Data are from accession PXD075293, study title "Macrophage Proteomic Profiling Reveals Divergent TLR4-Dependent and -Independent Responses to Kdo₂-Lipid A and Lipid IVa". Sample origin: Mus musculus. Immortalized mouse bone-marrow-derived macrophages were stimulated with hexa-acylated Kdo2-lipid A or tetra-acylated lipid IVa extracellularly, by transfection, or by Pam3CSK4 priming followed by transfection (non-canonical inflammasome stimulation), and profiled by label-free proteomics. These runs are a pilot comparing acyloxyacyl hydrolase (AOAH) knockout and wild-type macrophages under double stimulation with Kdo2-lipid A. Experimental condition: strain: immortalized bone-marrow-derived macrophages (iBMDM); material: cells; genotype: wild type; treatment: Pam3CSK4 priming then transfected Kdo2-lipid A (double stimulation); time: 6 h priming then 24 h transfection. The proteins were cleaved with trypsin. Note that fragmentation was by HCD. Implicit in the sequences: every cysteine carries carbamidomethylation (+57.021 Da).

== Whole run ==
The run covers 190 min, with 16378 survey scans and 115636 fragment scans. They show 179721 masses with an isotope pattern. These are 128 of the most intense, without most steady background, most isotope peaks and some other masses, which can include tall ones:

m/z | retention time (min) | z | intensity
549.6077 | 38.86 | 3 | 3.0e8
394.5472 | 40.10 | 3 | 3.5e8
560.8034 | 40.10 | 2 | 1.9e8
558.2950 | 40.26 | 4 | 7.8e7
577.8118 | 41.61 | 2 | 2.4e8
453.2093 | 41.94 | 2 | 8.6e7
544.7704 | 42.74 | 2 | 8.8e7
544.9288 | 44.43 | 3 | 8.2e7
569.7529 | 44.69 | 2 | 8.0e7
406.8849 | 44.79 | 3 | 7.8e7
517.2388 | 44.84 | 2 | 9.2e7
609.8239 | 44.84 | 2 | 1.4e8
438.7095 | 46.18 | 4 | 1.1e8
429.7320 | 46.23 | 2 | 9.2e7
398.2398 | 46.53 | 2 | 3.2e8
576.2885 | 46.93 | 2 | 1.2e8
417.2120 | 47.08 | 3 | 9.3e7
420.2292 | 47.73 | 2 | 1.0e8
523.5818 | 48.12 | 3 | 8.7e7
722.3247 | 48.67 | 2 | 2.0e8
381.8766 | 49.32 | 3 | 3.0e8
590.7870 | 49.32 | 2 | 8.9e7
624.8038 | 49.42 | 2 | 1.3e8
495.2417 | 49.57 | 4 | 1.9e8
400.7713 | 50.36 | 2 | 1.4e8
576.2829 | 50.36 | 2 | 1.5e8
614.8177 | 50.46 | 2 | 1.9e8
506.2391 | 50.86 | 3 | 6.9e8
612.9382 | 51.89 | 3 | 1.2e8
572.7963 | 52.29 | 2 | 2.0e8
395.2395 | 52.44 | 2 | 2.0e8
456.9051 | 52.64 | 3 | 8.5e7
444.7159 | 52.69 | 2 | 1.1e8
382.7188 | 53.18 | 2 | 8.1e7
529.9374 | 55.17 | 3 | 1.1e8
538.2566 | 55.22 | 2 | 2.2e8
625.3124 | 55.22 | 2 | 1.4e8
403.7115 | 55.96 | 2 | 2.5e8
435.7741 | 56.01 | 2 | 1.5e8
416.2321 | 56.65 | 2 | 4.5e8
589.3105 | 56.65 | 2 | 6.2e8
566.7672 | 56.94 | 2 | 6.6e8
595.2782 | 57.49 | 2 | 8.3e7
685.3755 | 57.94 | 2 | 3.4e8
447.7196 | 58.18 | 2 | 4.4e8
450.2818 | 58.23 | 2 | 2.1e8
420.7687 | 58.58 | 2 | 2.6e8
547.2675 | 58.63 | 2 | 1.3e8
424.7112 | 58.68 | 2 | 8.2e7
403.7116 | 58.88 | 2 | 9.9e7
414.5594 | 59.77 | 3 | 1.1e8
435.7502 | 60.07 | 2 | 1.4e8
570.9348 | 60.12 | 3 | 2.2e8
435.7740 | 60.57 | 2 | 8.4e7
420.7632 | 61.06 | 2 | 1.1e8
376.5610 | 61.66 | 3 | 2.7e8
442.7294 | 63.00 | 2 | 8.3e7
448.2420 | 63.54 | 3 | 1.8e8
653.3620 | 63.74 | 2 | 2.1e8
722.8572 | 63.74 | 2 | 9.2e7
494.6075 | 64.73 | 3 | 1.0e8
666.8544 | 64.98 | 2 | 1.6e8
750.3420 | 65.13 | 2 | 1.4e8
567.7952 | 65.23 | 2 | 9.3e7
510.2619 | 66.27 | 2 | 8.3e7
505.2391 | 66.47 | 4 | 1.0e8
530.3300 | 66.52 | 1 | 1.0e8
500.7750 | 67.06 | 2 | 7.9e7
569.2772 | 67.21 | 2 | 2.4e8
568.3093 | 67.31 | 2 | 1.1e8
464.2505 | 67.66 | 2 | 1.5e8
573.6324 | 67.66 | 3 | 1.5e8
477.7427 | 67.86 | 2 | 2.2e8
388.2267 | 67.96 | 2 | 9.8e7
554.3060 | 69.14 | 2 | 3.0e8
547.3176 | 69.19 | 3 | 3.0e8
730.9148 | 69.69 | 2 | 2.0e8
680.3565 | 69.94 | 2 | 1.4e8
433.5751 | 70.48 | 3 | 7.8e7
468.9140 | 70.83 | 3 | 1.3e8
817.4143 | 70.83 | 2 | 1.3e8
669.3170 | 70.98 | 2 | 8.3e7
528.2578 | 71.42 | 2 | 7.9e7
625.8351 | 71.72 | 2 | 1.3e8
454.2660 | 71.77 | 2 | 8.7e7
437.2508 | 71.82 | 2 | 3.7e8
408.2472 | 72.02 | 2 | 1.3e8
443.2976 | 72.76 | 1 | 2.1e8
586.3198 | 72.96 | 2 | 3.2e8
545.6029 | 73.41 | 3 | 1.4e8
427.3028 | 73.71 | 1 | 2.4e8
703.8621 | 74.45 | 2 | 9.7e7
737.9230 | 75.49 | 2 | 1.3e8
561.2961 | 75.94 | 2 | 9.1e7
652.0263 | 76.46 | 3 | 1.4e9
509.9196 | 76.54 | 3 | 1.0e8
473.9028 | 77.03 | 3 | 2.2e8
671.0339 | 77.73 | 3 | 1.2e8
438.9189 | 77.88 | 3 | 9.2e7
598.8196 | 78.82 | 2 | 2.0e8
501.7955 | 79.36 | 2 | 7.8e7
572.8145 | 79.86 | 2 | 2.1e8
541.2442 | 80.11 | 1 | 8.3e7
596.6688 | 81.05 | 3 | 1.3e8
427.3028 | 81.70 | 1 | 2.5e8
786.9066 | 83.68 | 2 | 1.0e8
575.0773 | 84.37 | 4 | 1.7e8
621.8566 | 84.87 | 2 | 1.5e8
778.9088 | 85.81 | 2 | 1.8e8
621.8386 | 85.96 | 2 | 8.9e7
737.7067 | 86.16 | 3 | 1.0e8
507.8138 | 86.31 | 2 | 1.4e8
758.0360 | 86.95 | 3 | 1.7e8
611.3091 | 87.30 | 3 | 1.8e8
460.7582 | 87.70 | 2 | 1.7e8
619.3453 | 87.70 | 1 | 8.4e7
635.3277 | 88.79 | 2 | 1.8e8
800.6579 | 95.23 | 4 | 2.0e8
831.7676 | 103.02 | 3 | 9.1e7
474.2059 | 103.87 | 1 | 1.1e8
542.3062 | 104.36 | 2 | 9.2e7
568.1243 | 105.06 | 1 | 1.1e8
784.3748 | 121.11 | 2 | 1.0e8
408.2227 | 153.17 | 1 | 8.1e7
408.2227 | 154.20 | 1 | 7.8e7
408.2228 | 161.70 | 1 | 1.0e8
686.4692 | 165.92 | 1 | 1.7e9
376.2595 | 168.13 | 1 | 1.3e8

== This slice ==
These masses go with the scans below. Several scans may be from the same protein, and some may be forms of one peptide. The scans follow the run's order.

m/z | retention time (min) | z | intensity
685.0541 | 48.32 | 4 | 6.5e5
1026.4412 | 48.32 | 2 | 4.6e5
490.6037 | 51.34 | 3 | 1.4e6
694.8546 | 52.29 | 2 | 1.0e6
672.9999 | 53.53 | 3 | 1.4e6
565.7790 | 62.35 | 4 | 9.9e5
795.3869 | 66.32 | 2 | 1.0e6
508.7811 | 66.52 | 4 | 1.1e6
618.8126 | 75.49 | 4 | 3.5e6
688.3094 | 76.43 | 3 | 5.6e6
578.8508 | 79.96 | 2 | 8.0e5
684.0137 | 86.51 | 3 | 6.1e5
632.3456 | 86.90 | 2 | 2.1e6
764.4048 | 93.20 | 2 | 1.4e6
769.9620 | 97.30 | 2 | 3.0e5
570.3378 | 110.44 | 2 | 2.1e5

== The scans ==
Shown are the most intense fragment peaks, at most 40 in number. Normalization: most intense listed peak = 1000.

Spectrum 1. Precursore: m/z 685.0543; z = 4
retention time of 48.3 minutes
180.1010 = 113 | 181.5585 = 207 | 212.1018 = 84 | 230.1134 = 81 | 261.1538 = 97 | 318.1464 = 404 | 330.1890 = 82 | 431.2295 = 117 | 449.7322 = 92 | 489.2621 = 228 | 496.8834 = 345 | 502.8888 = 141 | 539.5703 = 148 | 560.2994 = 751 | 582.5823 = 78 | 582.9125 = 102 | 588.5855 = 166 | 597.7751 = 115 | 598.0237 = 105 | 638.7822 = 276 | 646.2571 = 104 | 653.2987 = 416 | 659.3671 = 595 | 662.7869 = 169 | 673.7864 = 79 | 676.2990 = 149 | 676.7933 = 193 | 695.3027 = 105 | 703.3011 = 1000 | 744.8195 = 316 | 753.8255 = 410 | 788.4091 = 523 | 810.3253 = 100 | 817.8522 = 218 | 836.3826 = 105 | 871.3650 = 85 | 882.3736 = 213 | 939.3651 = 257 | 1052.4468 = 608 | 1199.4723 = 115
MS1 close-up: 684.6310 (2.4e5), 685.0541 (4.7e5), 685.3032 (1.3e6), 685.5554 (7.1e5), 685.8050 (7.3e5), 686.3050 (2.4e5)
Peaks accounted for: no ion series assigned
Proposed sequence: unknown

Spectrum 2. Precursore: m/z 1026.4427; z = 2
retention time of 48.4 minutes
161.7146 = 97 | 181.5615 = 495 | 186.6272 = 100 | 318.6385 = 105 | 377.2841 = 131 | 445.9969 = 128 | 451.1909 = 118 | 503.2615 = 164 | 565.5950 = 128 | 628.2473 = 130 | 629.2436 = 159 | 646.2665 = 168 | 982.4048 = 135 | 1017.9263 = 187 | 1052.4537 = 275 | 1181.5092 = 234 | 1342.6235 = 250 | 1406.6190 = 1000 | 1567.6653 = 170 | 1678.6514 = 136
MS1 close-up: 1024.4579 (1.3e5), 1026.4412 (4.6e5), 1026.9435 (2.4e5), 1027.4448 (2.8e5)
Peaks accounted for: [(628.2473, "b6-H2O"), (629.2436, "b6-NH3"), (646.2665, "b6"), (982.4048, "b10-H2O"), (1017.9263, "parent-NH3++"), (1052.4537, "y9"), (1181.5092, "y10"), (1342.6235, "y13-CH4SO"), (1406.6190, "y13")]
Proposed sequence: AQGTQCPGAESEDQAM[Oxidation]LSR 60%
From: Apolipoprotein B receptor (Apobr, Q8VBT6), if the peptide is right

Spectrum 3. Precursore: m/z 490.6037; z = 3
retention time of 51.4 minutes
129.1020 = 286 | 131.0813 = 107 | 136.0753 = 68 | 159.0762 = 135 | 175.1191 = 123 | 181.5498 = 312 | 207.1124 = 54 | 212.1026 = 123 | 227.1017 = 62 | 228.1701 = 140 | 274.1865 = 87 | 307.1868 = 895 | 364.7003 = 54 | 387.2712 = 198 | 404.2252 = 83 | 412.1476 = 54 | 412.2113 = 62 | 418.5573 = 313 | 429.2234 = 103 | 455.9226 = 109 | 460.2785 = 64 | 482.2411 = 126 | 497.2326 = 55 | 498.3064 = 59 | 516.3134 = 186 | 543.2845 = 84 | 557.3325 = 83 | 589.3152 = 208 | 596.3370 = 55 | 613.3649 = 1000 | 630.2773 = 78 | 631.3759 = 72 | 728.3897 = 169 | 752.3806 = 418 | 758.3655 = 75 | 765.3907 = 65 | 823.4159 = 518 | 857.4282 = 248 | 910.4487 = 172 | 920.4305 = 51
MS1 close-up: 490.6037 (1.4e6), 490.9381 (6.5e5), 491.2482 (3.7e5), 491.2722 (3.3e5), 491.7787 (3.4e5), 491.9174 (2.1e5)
Peaks accounted for: [(175.1191, "y1"), (227.1017, "int. PE"), (228.1701, "b2"), (274.1865, "y2"), (307.1868, "y5++"), (364.7003, "y6++"), (387.2712, "y3"), (429.2234, "b8++"), (498.3064, "y4-H2O"), (516.3134, "y4"), (557.3325, "b5"), (596.3370, "b6-H2O"), (613.3649, "y5"), (728.3897, "y6"), (857.4282, "b8")]
Proposed sequence: VKVTEGQDPELVR 99%
From: Apolipoprotein B receptor (Apobr, Q8VBT6)
Probably mixed in: ASAYEALEK (2+, m/z 491.25): b2 159.0762, y4 460.2785, y5 589.3152, y6 752.3806, y7 823.4159, y8 910.4487

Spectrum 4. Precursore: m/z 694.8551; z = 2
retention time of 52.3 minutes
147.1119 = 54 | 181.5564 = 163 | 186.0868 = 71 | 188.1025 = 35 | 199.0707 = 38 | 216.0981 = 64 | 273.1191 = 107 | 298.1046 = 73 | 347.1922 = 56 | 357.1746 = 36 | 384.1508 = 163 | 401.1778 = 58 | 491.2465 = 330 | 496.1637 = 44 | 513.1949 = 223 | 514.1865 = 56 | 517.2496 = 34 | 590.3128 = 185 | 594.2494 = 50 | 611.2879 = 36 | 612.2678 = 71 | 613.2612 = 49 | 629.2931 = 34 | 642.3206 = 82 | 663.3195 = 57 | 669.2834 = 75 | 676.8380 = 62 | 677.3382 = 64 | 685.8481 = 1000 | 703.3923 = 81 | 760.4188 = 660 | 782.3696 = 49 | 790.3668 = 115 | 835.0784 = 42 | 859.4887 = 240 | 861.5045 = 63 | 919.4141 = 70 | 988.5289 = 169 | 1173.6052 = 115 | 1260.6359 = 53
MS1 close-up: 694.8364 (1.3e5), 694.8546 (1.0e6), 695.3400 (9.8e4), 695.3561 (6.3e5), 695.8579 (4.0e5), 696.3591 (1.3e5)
Peaks accounted for: [(147.1119, "y1"), (186.0868, "int. GQ"), (188.1025, "a2"), (199.0707, "b2-NH3"), (216.0981, "b2"), (273.1191, "b3"), (347.1922, "y3"), (357.1746, "int. QEV"), (384.1508, "b4-NH3"), (401.1778, "b4"), (491.2465, "y5"), (513.1949, "b5-NH3"), (590.3128, "y6"), (612.2678, "b6-NH3"), (629.2931, "b6"), (669.2834, "b7-NH3"), (685.8481, "parent-H2O++"), (703.3923, "y7"), (760.4188, "y8"), (782.3696, "b8-NH3"), (859.4887, "y9"), (988.5289, "y10"), (1173.6052, "y12"), (1260.6359, "y13")]
Proposed sequence: QSGQEVGLVGSAEK 99%
From: Apolipoprotein B receptor (Apobr, Q8VBT6)

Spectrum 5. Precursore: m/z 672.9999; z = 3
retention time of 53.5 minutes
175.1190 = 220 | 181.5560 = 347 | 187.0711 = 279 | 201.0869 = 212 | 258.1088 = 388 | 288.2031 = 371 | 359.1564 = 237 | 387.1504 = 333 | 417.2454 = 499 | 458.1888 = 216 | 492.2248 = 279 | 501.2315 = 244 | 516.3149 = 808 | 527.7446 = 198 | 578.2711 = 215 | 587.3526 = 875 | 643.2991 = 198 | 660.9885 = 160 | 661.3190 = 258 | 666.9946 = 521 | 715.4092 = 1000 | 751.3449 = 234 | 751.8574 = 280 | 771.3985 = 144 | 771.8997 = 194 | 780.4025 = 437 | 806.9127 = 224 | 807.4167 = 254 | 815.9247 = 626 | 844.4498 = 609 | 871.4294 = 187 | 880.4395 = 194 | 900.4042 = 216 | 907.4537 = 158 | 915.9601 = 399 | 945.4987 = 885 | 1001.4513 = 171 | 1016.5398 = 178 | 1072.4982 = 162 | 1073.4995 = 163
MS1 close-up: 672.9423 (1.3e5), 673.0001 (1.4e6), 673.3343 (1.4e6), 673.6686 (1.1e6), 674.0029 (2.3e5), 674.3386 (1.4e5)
Peaks accounted for: [(175.1190, "y1"), (187.0711, "b2"), (201.0869, "int. AE"), (258.1088, "b3"), (288.2031, "y2"), (359.1564, "a4"), (387.1504, "b4"), (417.2454, "y3"), (458.1888, "b5"), (492.2248, "b10-H2O++"), (501.2315, "b10++"), (516.3149, "y4"), (527.7446, "b11-H2O++"), (578.2711, "b12-H2O++"), (587.3526, "y5"), (643.2991, "b7"), (666.9946, "parent-H2O+++"), (715.4092, "y6"), (751.3449, "b15++"), (771.3985, "y14-H2O++"), (771.8997, "y14-NH3++"), (780.4025, "y14++"), (806.9127, "y15-H2O++"), (807.4167, "y15-NH3++"), (815.9247, "y15++"), (844.4498, "y7"), (871.4294, "y16-H2O++"), (880.4395, "y16++"), (900.4042, "b9"), (907.4537, "y17-NH3++"), (915.9601, "y17++"), (945.4987, "y8"), (1001.4513, "b10"), (1016.5398, "y9"), (1072.4982, "b11"), (1073.4995, "b11 M+1")]
Proposed sequence: ADAEAGKEQTATEQAVEIR 99%
From: Apolipoprotein B receptor (Apobr, Q8VBT6)

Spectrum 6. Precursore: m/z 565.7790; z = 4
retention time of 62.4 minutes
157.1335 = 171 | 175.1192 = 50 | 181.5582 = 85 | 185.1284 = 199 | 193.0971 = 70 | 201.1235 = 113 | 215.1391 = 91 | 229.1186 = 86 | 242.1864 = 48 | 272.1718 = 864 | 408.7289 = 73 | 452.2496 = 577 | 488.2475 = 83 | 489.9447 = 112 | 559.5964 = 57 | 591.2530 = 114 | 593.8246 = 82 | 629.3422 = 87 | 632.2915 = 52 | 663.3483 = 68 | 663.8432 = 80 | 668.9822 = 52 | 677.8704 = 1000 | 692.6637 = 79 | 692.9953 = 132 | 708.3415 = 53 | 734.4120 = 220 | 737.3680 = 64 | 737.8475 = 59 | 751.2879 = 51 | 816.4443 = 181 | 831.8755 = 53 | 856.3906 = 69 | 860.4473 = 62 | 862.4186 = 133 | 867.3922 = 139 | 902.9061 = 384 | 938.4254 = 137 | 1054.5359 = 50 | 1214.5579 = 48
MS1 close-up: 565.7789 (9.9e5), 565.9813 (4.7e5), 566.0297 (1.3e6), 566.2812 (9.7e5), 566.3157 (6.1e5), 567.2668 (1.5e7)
Peaks accounted for: [(157.1335, "a2"), (175.1192, "y1"), (185.1284, "b2"), (272.1718, "y2"), (591.2530, "int. PGPSHD"), (668.9822, "y17+++"), (692.6637, "y18+++"), (692.9953, "y18+++ M+1"), (708.3415, "y6"), (862.4186, "y8"), (867.3922, "b8-NH3")]
Proposed sequence: LAAAEQYHQILCPGPSHDPR 90%
From: Protein-lysine N-trimethyltransferase SMYD5 (Smyd5, Q3TYX3)

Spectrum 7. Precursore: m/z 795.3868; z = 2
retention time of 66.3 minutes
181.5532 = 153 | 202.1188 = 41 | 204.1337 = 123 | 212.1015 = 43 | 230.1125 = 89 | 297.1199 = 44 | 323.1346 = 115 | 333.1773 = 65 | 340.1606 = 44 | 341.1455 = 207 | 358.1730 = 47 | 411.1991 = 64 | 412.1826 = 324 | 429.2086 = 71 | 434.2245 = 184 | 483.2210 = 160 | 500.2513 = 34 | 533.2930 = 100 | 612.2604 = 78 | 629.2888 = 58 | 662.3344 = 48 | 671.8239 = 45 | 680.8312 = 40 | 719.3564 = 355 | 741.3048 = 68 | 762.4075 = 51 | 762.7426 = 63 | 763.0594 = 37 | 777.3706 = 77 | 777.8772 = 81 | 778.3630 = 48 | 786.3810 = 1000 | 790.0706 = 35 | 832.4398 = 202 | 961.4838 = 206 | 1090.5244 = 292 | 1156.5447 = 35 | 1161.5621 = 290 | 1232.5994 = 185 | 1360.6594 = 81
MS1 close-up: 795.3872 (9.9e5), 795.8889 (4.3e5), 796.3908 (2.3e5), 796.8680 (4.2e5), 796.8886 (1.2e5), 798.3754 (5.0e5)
Peaks accounted for: [(202.1188, "a2"), (204.1337, "y2"), (212.1015, "b2-H2O"), (230.1125, "b2"), (333.1773, "y3"), (340.1606, "b3-H2O"), (341.1455, "b3-NH3"), (358.1730, "b3"), (411.1991, "b4-H2O"), (412.1826, "b4-NH3"), (429.2086, "b4"), (434.2245, "y4"), (483.2210, "b5-NH3"), (500.2513, "b5"), (533.2930, "y5"), (612.2604, "b6-NH3"), (629.2888, "b6"), (662.3344, "y6"), (671.8239, "y13-H2O++"), (680.8312, "y13++"), (719.3564, "y7"), (741.3048, "b7-NH3"), (786.3810, "parent-H2O++"), (832.4398, "y8"), (961.4838, "y9"), (1090.5244, "y10"), (1156.5447, "b11"), (1161.5621, "y11"), (1232.5994, "y12"), (1360.6594, "y13")]
Proposed sequence: QTQAAEELGEVTEGK 99%
From: Apolipoprotein B receptor (Apobr, Q8VBT6)

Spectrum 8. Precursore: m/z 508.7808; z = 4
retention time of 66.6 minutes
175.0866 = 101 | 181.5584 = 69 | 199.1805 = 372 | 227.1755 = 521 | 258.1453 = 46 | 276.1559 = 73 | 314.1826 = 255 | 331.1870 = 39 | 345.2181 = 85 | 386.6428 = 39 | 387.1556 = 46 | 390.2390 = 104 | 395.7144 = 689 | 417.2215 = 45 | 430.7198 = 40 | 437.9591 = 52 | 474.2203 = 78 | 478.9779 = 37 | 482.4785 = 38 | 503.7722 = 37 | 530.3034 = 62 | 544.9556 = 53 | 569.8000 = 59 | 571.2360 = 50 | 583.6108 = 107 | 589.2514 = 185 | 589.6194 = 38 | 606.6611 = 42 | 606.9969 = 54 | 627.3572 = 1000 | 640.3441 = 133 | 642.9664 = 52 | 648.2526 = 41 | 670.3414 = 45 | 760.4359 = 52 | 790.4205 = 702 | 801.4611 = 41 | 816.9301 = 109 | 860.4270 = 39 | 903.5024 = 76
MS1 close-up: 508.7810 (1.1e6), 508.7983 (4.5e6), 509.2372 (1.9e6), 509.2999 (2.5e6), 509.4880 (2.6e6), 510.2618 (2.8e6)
Peaks accounted for: [(430.7198, "y7++"), (544.9556, "y14+++"), (606.6611, "y16+++"), (606.9969, "y16+++ M+1"), (640.3441, "y17+++"), (816.9301, "y14++"), (860.4270, "y7")]
Proposed sequence: LTGKPSQILPHPELCSVR 60%
From: Protein-lysine N-trimethyltransferase SMYD5 (Smyd5, Q3TYX3), if the peptide is right

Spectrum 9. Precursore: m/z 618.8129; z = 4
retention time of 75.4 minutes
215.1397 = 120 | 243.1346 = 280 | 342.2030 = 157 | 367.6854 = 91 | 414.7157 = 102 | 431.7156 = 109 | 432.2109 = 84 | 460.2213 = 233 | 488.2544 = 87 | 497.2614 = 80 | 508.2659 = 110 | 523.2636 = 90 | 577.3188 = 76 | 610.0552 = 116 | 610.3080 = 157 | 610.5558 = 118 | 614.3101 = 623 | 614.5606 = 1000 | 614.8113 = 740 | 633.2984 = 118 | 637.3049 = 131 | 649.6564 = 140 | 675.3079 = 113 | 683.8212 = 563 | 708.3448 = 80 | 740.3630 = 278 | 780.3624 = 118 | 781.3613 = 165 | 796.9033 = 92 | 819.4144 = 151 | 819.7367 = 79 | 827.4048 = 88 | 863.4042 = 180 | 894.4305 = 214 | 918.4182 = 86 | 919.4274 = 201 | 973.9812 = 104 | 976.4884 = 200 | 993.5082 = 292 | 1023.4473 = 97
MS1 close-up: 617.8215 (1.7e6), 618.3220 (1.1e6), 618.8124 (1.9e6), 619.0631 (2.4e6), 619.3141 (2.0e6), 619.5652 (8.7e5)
Peaks accounted for: no ion series assigned
Proposed sequence: unidentified

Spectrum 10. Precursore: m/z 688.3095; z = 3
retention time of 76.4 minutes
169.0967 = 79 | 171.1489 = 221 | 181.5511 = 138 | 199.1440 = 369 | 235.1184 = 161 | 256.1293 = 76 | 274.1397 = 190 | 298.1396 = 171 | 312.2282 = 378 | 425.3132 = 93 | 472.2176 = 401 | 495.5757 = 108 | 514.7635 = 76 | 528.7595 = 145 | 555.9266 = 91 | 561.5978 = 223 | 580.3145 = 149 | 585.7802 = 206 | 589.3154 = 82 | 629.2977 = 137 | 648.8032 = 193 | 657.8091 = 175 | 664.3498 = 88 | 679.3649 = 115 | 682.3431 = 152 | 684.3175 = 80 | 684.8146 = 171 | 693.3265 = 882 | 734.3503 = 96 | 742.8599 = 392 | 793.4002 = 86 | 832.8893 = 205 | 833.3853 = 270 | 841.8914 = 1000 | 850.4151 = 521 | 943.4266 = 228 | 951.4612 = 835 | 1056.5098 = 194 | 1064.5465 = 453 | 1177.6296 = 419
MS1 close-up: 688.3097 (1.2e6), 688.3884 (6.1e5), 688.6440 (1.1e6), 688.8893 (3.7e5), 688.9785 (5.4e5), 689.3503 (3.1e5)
Peaks accounted for: no ion series assigned
Proposed sequence: unidentified

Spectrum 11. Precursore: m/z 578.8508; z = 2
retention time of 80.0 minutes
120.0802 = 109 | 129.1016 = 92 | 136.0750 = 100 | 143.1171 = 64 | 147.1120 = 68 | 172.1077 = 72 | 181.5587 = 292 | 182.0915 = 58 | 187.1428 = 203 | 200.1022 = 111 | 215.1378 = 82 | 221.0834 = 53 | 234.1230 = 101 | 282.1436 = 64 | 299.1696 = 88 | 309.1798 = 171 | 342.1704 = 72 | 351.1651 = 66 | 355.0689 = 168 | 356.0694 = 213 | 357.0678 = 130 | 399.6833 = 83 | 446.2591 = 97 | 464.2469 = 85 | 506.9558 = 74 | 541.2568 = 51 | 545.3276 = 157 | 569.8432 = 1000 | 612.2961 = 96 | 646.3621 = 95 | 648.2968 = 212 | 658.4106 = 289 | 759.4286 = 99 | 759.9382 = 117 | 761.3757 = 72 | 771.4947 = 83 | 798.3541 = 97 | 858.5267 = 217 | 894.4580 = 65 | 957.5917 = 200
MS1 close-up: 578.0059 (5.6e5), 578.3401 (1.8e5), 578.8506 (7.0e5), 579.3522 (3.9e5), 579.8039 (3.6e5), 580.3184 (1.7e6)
Peaks accounted for: [(129.1016, "y1-H2O"), (147.1120, "y1"), (172.1077, "a2"), (182.0915, "b2-H2O"), (200.1022, "b2"), (282.1436, "b3-NH3"), (299.1696, "b3"), (446.2591, "y4"), (545.3276, "y5"), (569.8432, "parent-H2O++"), (658.4106, "y6"), (771.4947, "y7"), (858.5267, "y8"), (957.5917, "y9")]
Proposed sequence: QAVSLIVAVEK 99%
From: Interleukin-1 beta (Il1b, P10749)

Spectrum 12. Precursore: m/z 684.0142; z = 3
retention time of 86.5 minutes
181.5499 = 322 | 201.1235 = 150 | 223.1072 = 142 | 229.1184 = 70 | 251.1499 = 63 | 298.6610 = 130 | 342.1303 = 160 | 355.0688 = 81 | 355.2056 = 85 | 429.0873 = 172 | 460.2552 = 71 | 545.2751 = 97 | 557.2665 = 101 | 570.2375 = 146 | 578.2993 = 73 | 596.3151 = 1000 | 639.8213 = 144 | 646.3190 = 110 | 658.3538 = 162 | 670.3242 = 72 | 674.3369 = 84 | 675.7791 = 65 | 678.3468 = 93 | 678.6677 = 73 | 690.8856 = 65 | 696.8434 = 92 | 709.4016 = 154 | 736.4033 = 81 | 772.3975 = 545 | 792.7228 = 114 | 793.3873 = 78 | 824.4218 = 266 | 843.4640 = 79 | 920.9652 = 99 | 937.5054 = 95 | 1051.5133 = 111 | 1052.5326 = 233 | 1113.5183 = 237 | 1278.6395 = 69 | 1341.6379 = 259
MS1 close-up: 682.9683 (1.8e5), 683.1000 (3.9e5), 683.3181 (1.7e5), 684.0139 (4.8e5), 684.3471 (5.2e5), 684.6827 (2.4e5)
Peaks accounted for: [(201.1235, "int. DL-CO"), (229.1184, "int. DL"), (298.6610, "y6++"), (342.1303, "int. PED"), (355.2056, "y7++"), (460.2552, "y9-H2O++"), (545.2751, "int. PSNFV"), (570.2375, "int. PEDLD"), (578.2993, "y6-H2O"), (596.3151, "y6"), (639.8213, "y12++"), (646.3190, "y18+++"), (658.3538, "b6"), (678.3468, "parent-NH3+++"), (696.8434, "y13++"), (709.4016, "y7"), (772.3975, "b7"), (824.4218, "y8"), (937.5054, "y9"), (1052.5326, "y10"), (1113.5183, "b10"), (1278.6395, "y12"), (1341.6379, "b12")]
Proposed sequence: IPSNFVNPEDLDIPGHASK 90%
From: Tyrosine-protein phosphatase non-receptor type 7 (Ptpn7, Q8BUM3)

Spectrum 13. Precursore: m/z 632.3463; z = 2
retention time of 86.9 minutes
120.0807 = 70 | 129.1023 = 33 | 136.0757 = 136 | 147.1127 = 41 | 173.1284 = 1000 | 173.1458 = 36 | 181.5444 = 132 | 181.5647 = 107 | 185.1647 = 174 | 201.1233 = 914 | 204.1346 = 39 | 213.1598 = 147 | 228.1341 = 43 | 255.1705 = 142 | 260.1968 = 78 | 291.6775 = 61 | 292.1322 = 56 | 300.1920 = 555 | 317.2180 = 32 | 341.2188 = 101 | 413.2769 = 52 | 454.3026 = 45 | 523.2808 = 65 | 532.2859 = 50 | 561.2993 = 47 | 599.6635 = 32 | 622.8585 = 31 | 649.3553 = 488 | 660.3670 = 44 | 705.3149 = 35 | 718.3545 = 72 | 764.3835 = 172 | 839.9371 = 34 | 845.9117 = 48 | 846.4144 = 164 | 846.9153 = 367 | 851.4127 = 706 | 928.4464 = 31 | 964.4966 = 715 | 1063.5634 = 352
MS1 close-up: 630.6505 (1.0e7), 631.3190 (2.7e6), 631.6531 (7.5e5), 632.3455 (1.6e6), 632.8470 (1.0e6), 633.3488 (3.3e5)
Peaks accounted for: [(129.1023, "y1-H2O"), (136.0757, "imm Y"), (147.1127, "y1"), (173.1284, "a2"), (185.1647, "int. LV-CO"), (201.1233, "b2"), (213.1598, "int. LV"), (260.1968, "y2"), (300.1920, "b3"), (413.2769, "b4"), (523.2808, "y9-H2O++"), (532.2859, "y9++"), (649.3553, "y5"), (764.3835, "y6"), (851.4127, "y7"), (964.4966, "y8"), (1063.5634, "y9")]
Proposed sequence: SLVLSDPYELK 99%
From: Interleukin-1 beta (Il1b, P10749)

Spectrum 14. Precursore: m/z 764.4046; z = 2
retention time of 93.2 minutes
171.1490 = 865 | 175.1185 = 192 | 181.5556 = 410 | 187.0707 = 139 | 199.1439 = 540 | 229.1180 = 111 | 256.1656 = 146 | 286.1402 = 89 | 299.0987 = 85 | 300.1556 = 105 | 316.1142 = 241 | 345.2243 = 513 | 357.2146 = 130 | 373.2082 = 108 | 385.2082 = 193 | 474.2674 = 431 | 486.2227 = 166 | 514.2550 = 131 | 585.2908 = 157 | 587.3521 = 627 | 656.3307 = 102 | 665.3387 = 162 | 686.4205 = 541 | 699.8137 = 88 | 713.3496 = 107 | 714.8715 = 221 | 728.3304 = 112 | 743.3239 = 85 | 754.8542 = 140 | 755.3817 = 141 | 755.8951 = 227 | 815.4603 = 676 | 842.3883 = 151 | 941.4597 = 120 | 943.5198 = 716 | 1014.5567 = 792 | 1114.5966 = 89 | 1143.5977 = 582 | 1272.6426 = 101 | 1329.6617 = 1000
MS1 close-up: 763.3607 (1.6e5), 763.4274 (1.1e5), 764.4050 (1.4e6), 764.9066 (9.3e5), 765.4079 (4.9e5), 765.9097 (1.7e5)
Peaks accounted for: [(171.1490, "a2"), (175.1185, "y1"), (187.0707, "int. GE"), (199.1439, "b2"), (229.1180, "int. EV"), (256.1656, "b3"), (286.1402, "int. VGE"), (300.1556, "int. LEG"), (316.1142, "int. GEE"), (345.2243, "y3"), (357.2146, "a4"), (385.2082, "b4"), (474.2674, "y4"), (514.2550, "b5"), (585.2908, "b6"), (587.3521, "y5"), (656.3307, "y12-H2O++"), (665.3387, "y12++"), (686.4205, "y6"), (713.3496, "b7"), (714.8715, "y13++"), (755.8951, "parent-NH3++"), (815.4603, "y7"), (842.3883, "b8"), (941.4597, "b9"), (943.5198, "y8"), (1014.5567, "y9"), (1143.5977, "y10"), (1272.6426, "y11"), (1329.6617, "y12")]
Proposed sequence: VVGEEAQEVLEGLR 99%
From: Apolipoprotein B receptor (Apobr, Q8VBT6)

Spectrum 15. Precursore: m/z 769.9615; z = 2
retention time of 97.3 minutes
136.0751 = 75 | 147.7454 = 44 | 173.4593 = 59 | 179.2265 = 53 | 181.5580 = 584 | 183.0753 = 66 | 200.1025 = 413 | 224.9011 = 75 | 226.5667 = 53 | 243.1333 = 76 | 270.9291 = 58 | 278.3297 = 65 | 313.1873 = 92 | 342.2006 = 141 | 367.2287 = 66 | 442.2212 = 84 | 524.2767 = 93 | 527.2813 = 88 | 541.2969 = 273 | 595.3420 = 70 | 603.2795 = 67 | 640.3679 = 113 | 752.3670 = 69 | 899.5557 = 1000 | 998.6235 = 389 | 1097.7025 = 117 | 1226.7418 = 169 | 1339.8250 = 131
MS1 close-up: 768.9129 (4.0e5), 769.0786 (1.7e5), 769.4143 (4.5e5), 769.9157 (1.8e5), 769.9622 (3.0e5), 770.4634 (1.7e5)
Peaks accounted for: [(183.0753, "b2-NH3"), (200.1025, "b2"), (243.1333, "int. IE"), (313.1873, "b3"), (342.2006, "int. IEV"), (524.2767, "b5-NH3"), (527.2813, "int. PSASAL"), (541.2969, "b5"), (640.3679, "b6"), (899.5557, "y9"), (998.6235, "y10"), (1097.7025, "y11"), (1226.7418, "y12"), (1339.8250, "y13")]
Proposed sequence: AQIEVVPSASALIIK 90%
From: Large ribosomal subunit protein uL11 (Rpl12, P35979)

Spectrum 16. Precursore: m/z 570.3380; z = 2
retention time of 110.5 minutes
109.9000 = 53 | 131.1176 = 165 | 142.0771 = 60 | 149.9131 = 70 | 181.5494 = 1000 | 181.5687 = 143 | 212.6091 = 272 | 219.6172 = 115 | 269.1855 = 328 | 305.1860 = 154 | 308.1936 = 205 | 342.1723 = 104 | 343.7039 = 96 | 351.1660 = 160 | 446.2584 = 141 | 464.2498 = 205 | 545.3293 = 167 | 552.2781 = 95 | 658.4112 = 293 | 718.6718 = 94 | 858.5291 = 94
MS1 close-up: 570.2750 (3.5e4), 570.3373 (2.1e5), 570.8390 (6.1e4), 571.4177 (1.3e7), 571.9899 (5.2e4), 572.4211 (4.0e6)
Compared with scan 11, this peptide measures about 17.03 Da lighter. Shared peaks include scan 11's y4, y5, y6 and y8.
Peaks accounted for: [(351.1660, "b4-H2O"), (446.2584, "y4"), (464.2498, "b5-H2O"), (545.3293, "y5"), (658.4112, "y6"), (858.5291, "y8")]
Proposed sequence: [Gln->pyro-Glu]-QAVSLIVAVEK 90%
From: Interleukin-1 beta (Il1b, P10749)

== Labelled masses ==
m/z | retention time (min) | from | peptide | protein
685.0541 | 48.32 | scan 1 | unknown | -
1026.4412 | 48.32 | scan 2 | AQGTQCPGAESEDQAM[Oxidation]LSR (uncertain) | Apobr, if the peptide is right
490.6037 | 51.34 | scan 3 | VKVTEGQDPELVR | Apobr
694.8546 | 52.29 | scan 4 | QSGQEVGLVGSAEK | Apobr
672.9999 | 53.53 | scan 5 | ADAEAGKEQTATEQAVEIR | Apobr
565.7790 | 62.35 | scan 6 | LAAAEQYHQILCPGPSHDPR | Smyd5
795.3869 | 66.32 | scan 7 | QTQAAEELGEVTEGK | Apobr
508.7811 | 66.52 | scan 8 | LTGKPSQILPHPELCSVR (uncertain) | Smyd5, if the peptide is right
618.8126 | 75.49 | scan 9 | unknown | -
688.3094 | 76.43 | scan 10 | unknown | -
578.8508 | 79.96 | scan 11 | QAVSLIVAVEK | Il1b
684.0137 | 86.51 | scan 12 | IPSNFVNPEDLDIPGHASK | Ptpn7
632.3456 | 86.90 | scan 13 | SLVLSDPYELK | Il1b
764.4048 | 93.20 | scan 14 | VVGEEAQEVLEGLR | Apobr
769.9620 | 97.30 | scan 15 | AQIEVVPSASALIIK | Rpl12
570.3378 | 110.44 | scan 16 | [Gln->pyro-Glu]-QAVSLIVAVEK | Il1b

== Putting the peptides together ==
- Scans 3, 4, 5, 7 and 14: 5 peptides of Apolipoprotein B receptor (Apobr, Q8VBT6). These scans cover residues 40-68, 446-458, 525-543 and 689-702 of its 942 residues. Scan 2 may belong here too.
- Scans 11, 13 and 16: 2 peptides of Interleukin-1 beta (Il1b, P10749). These scans cover residues 62-72 and 134-144 of its 269 residues.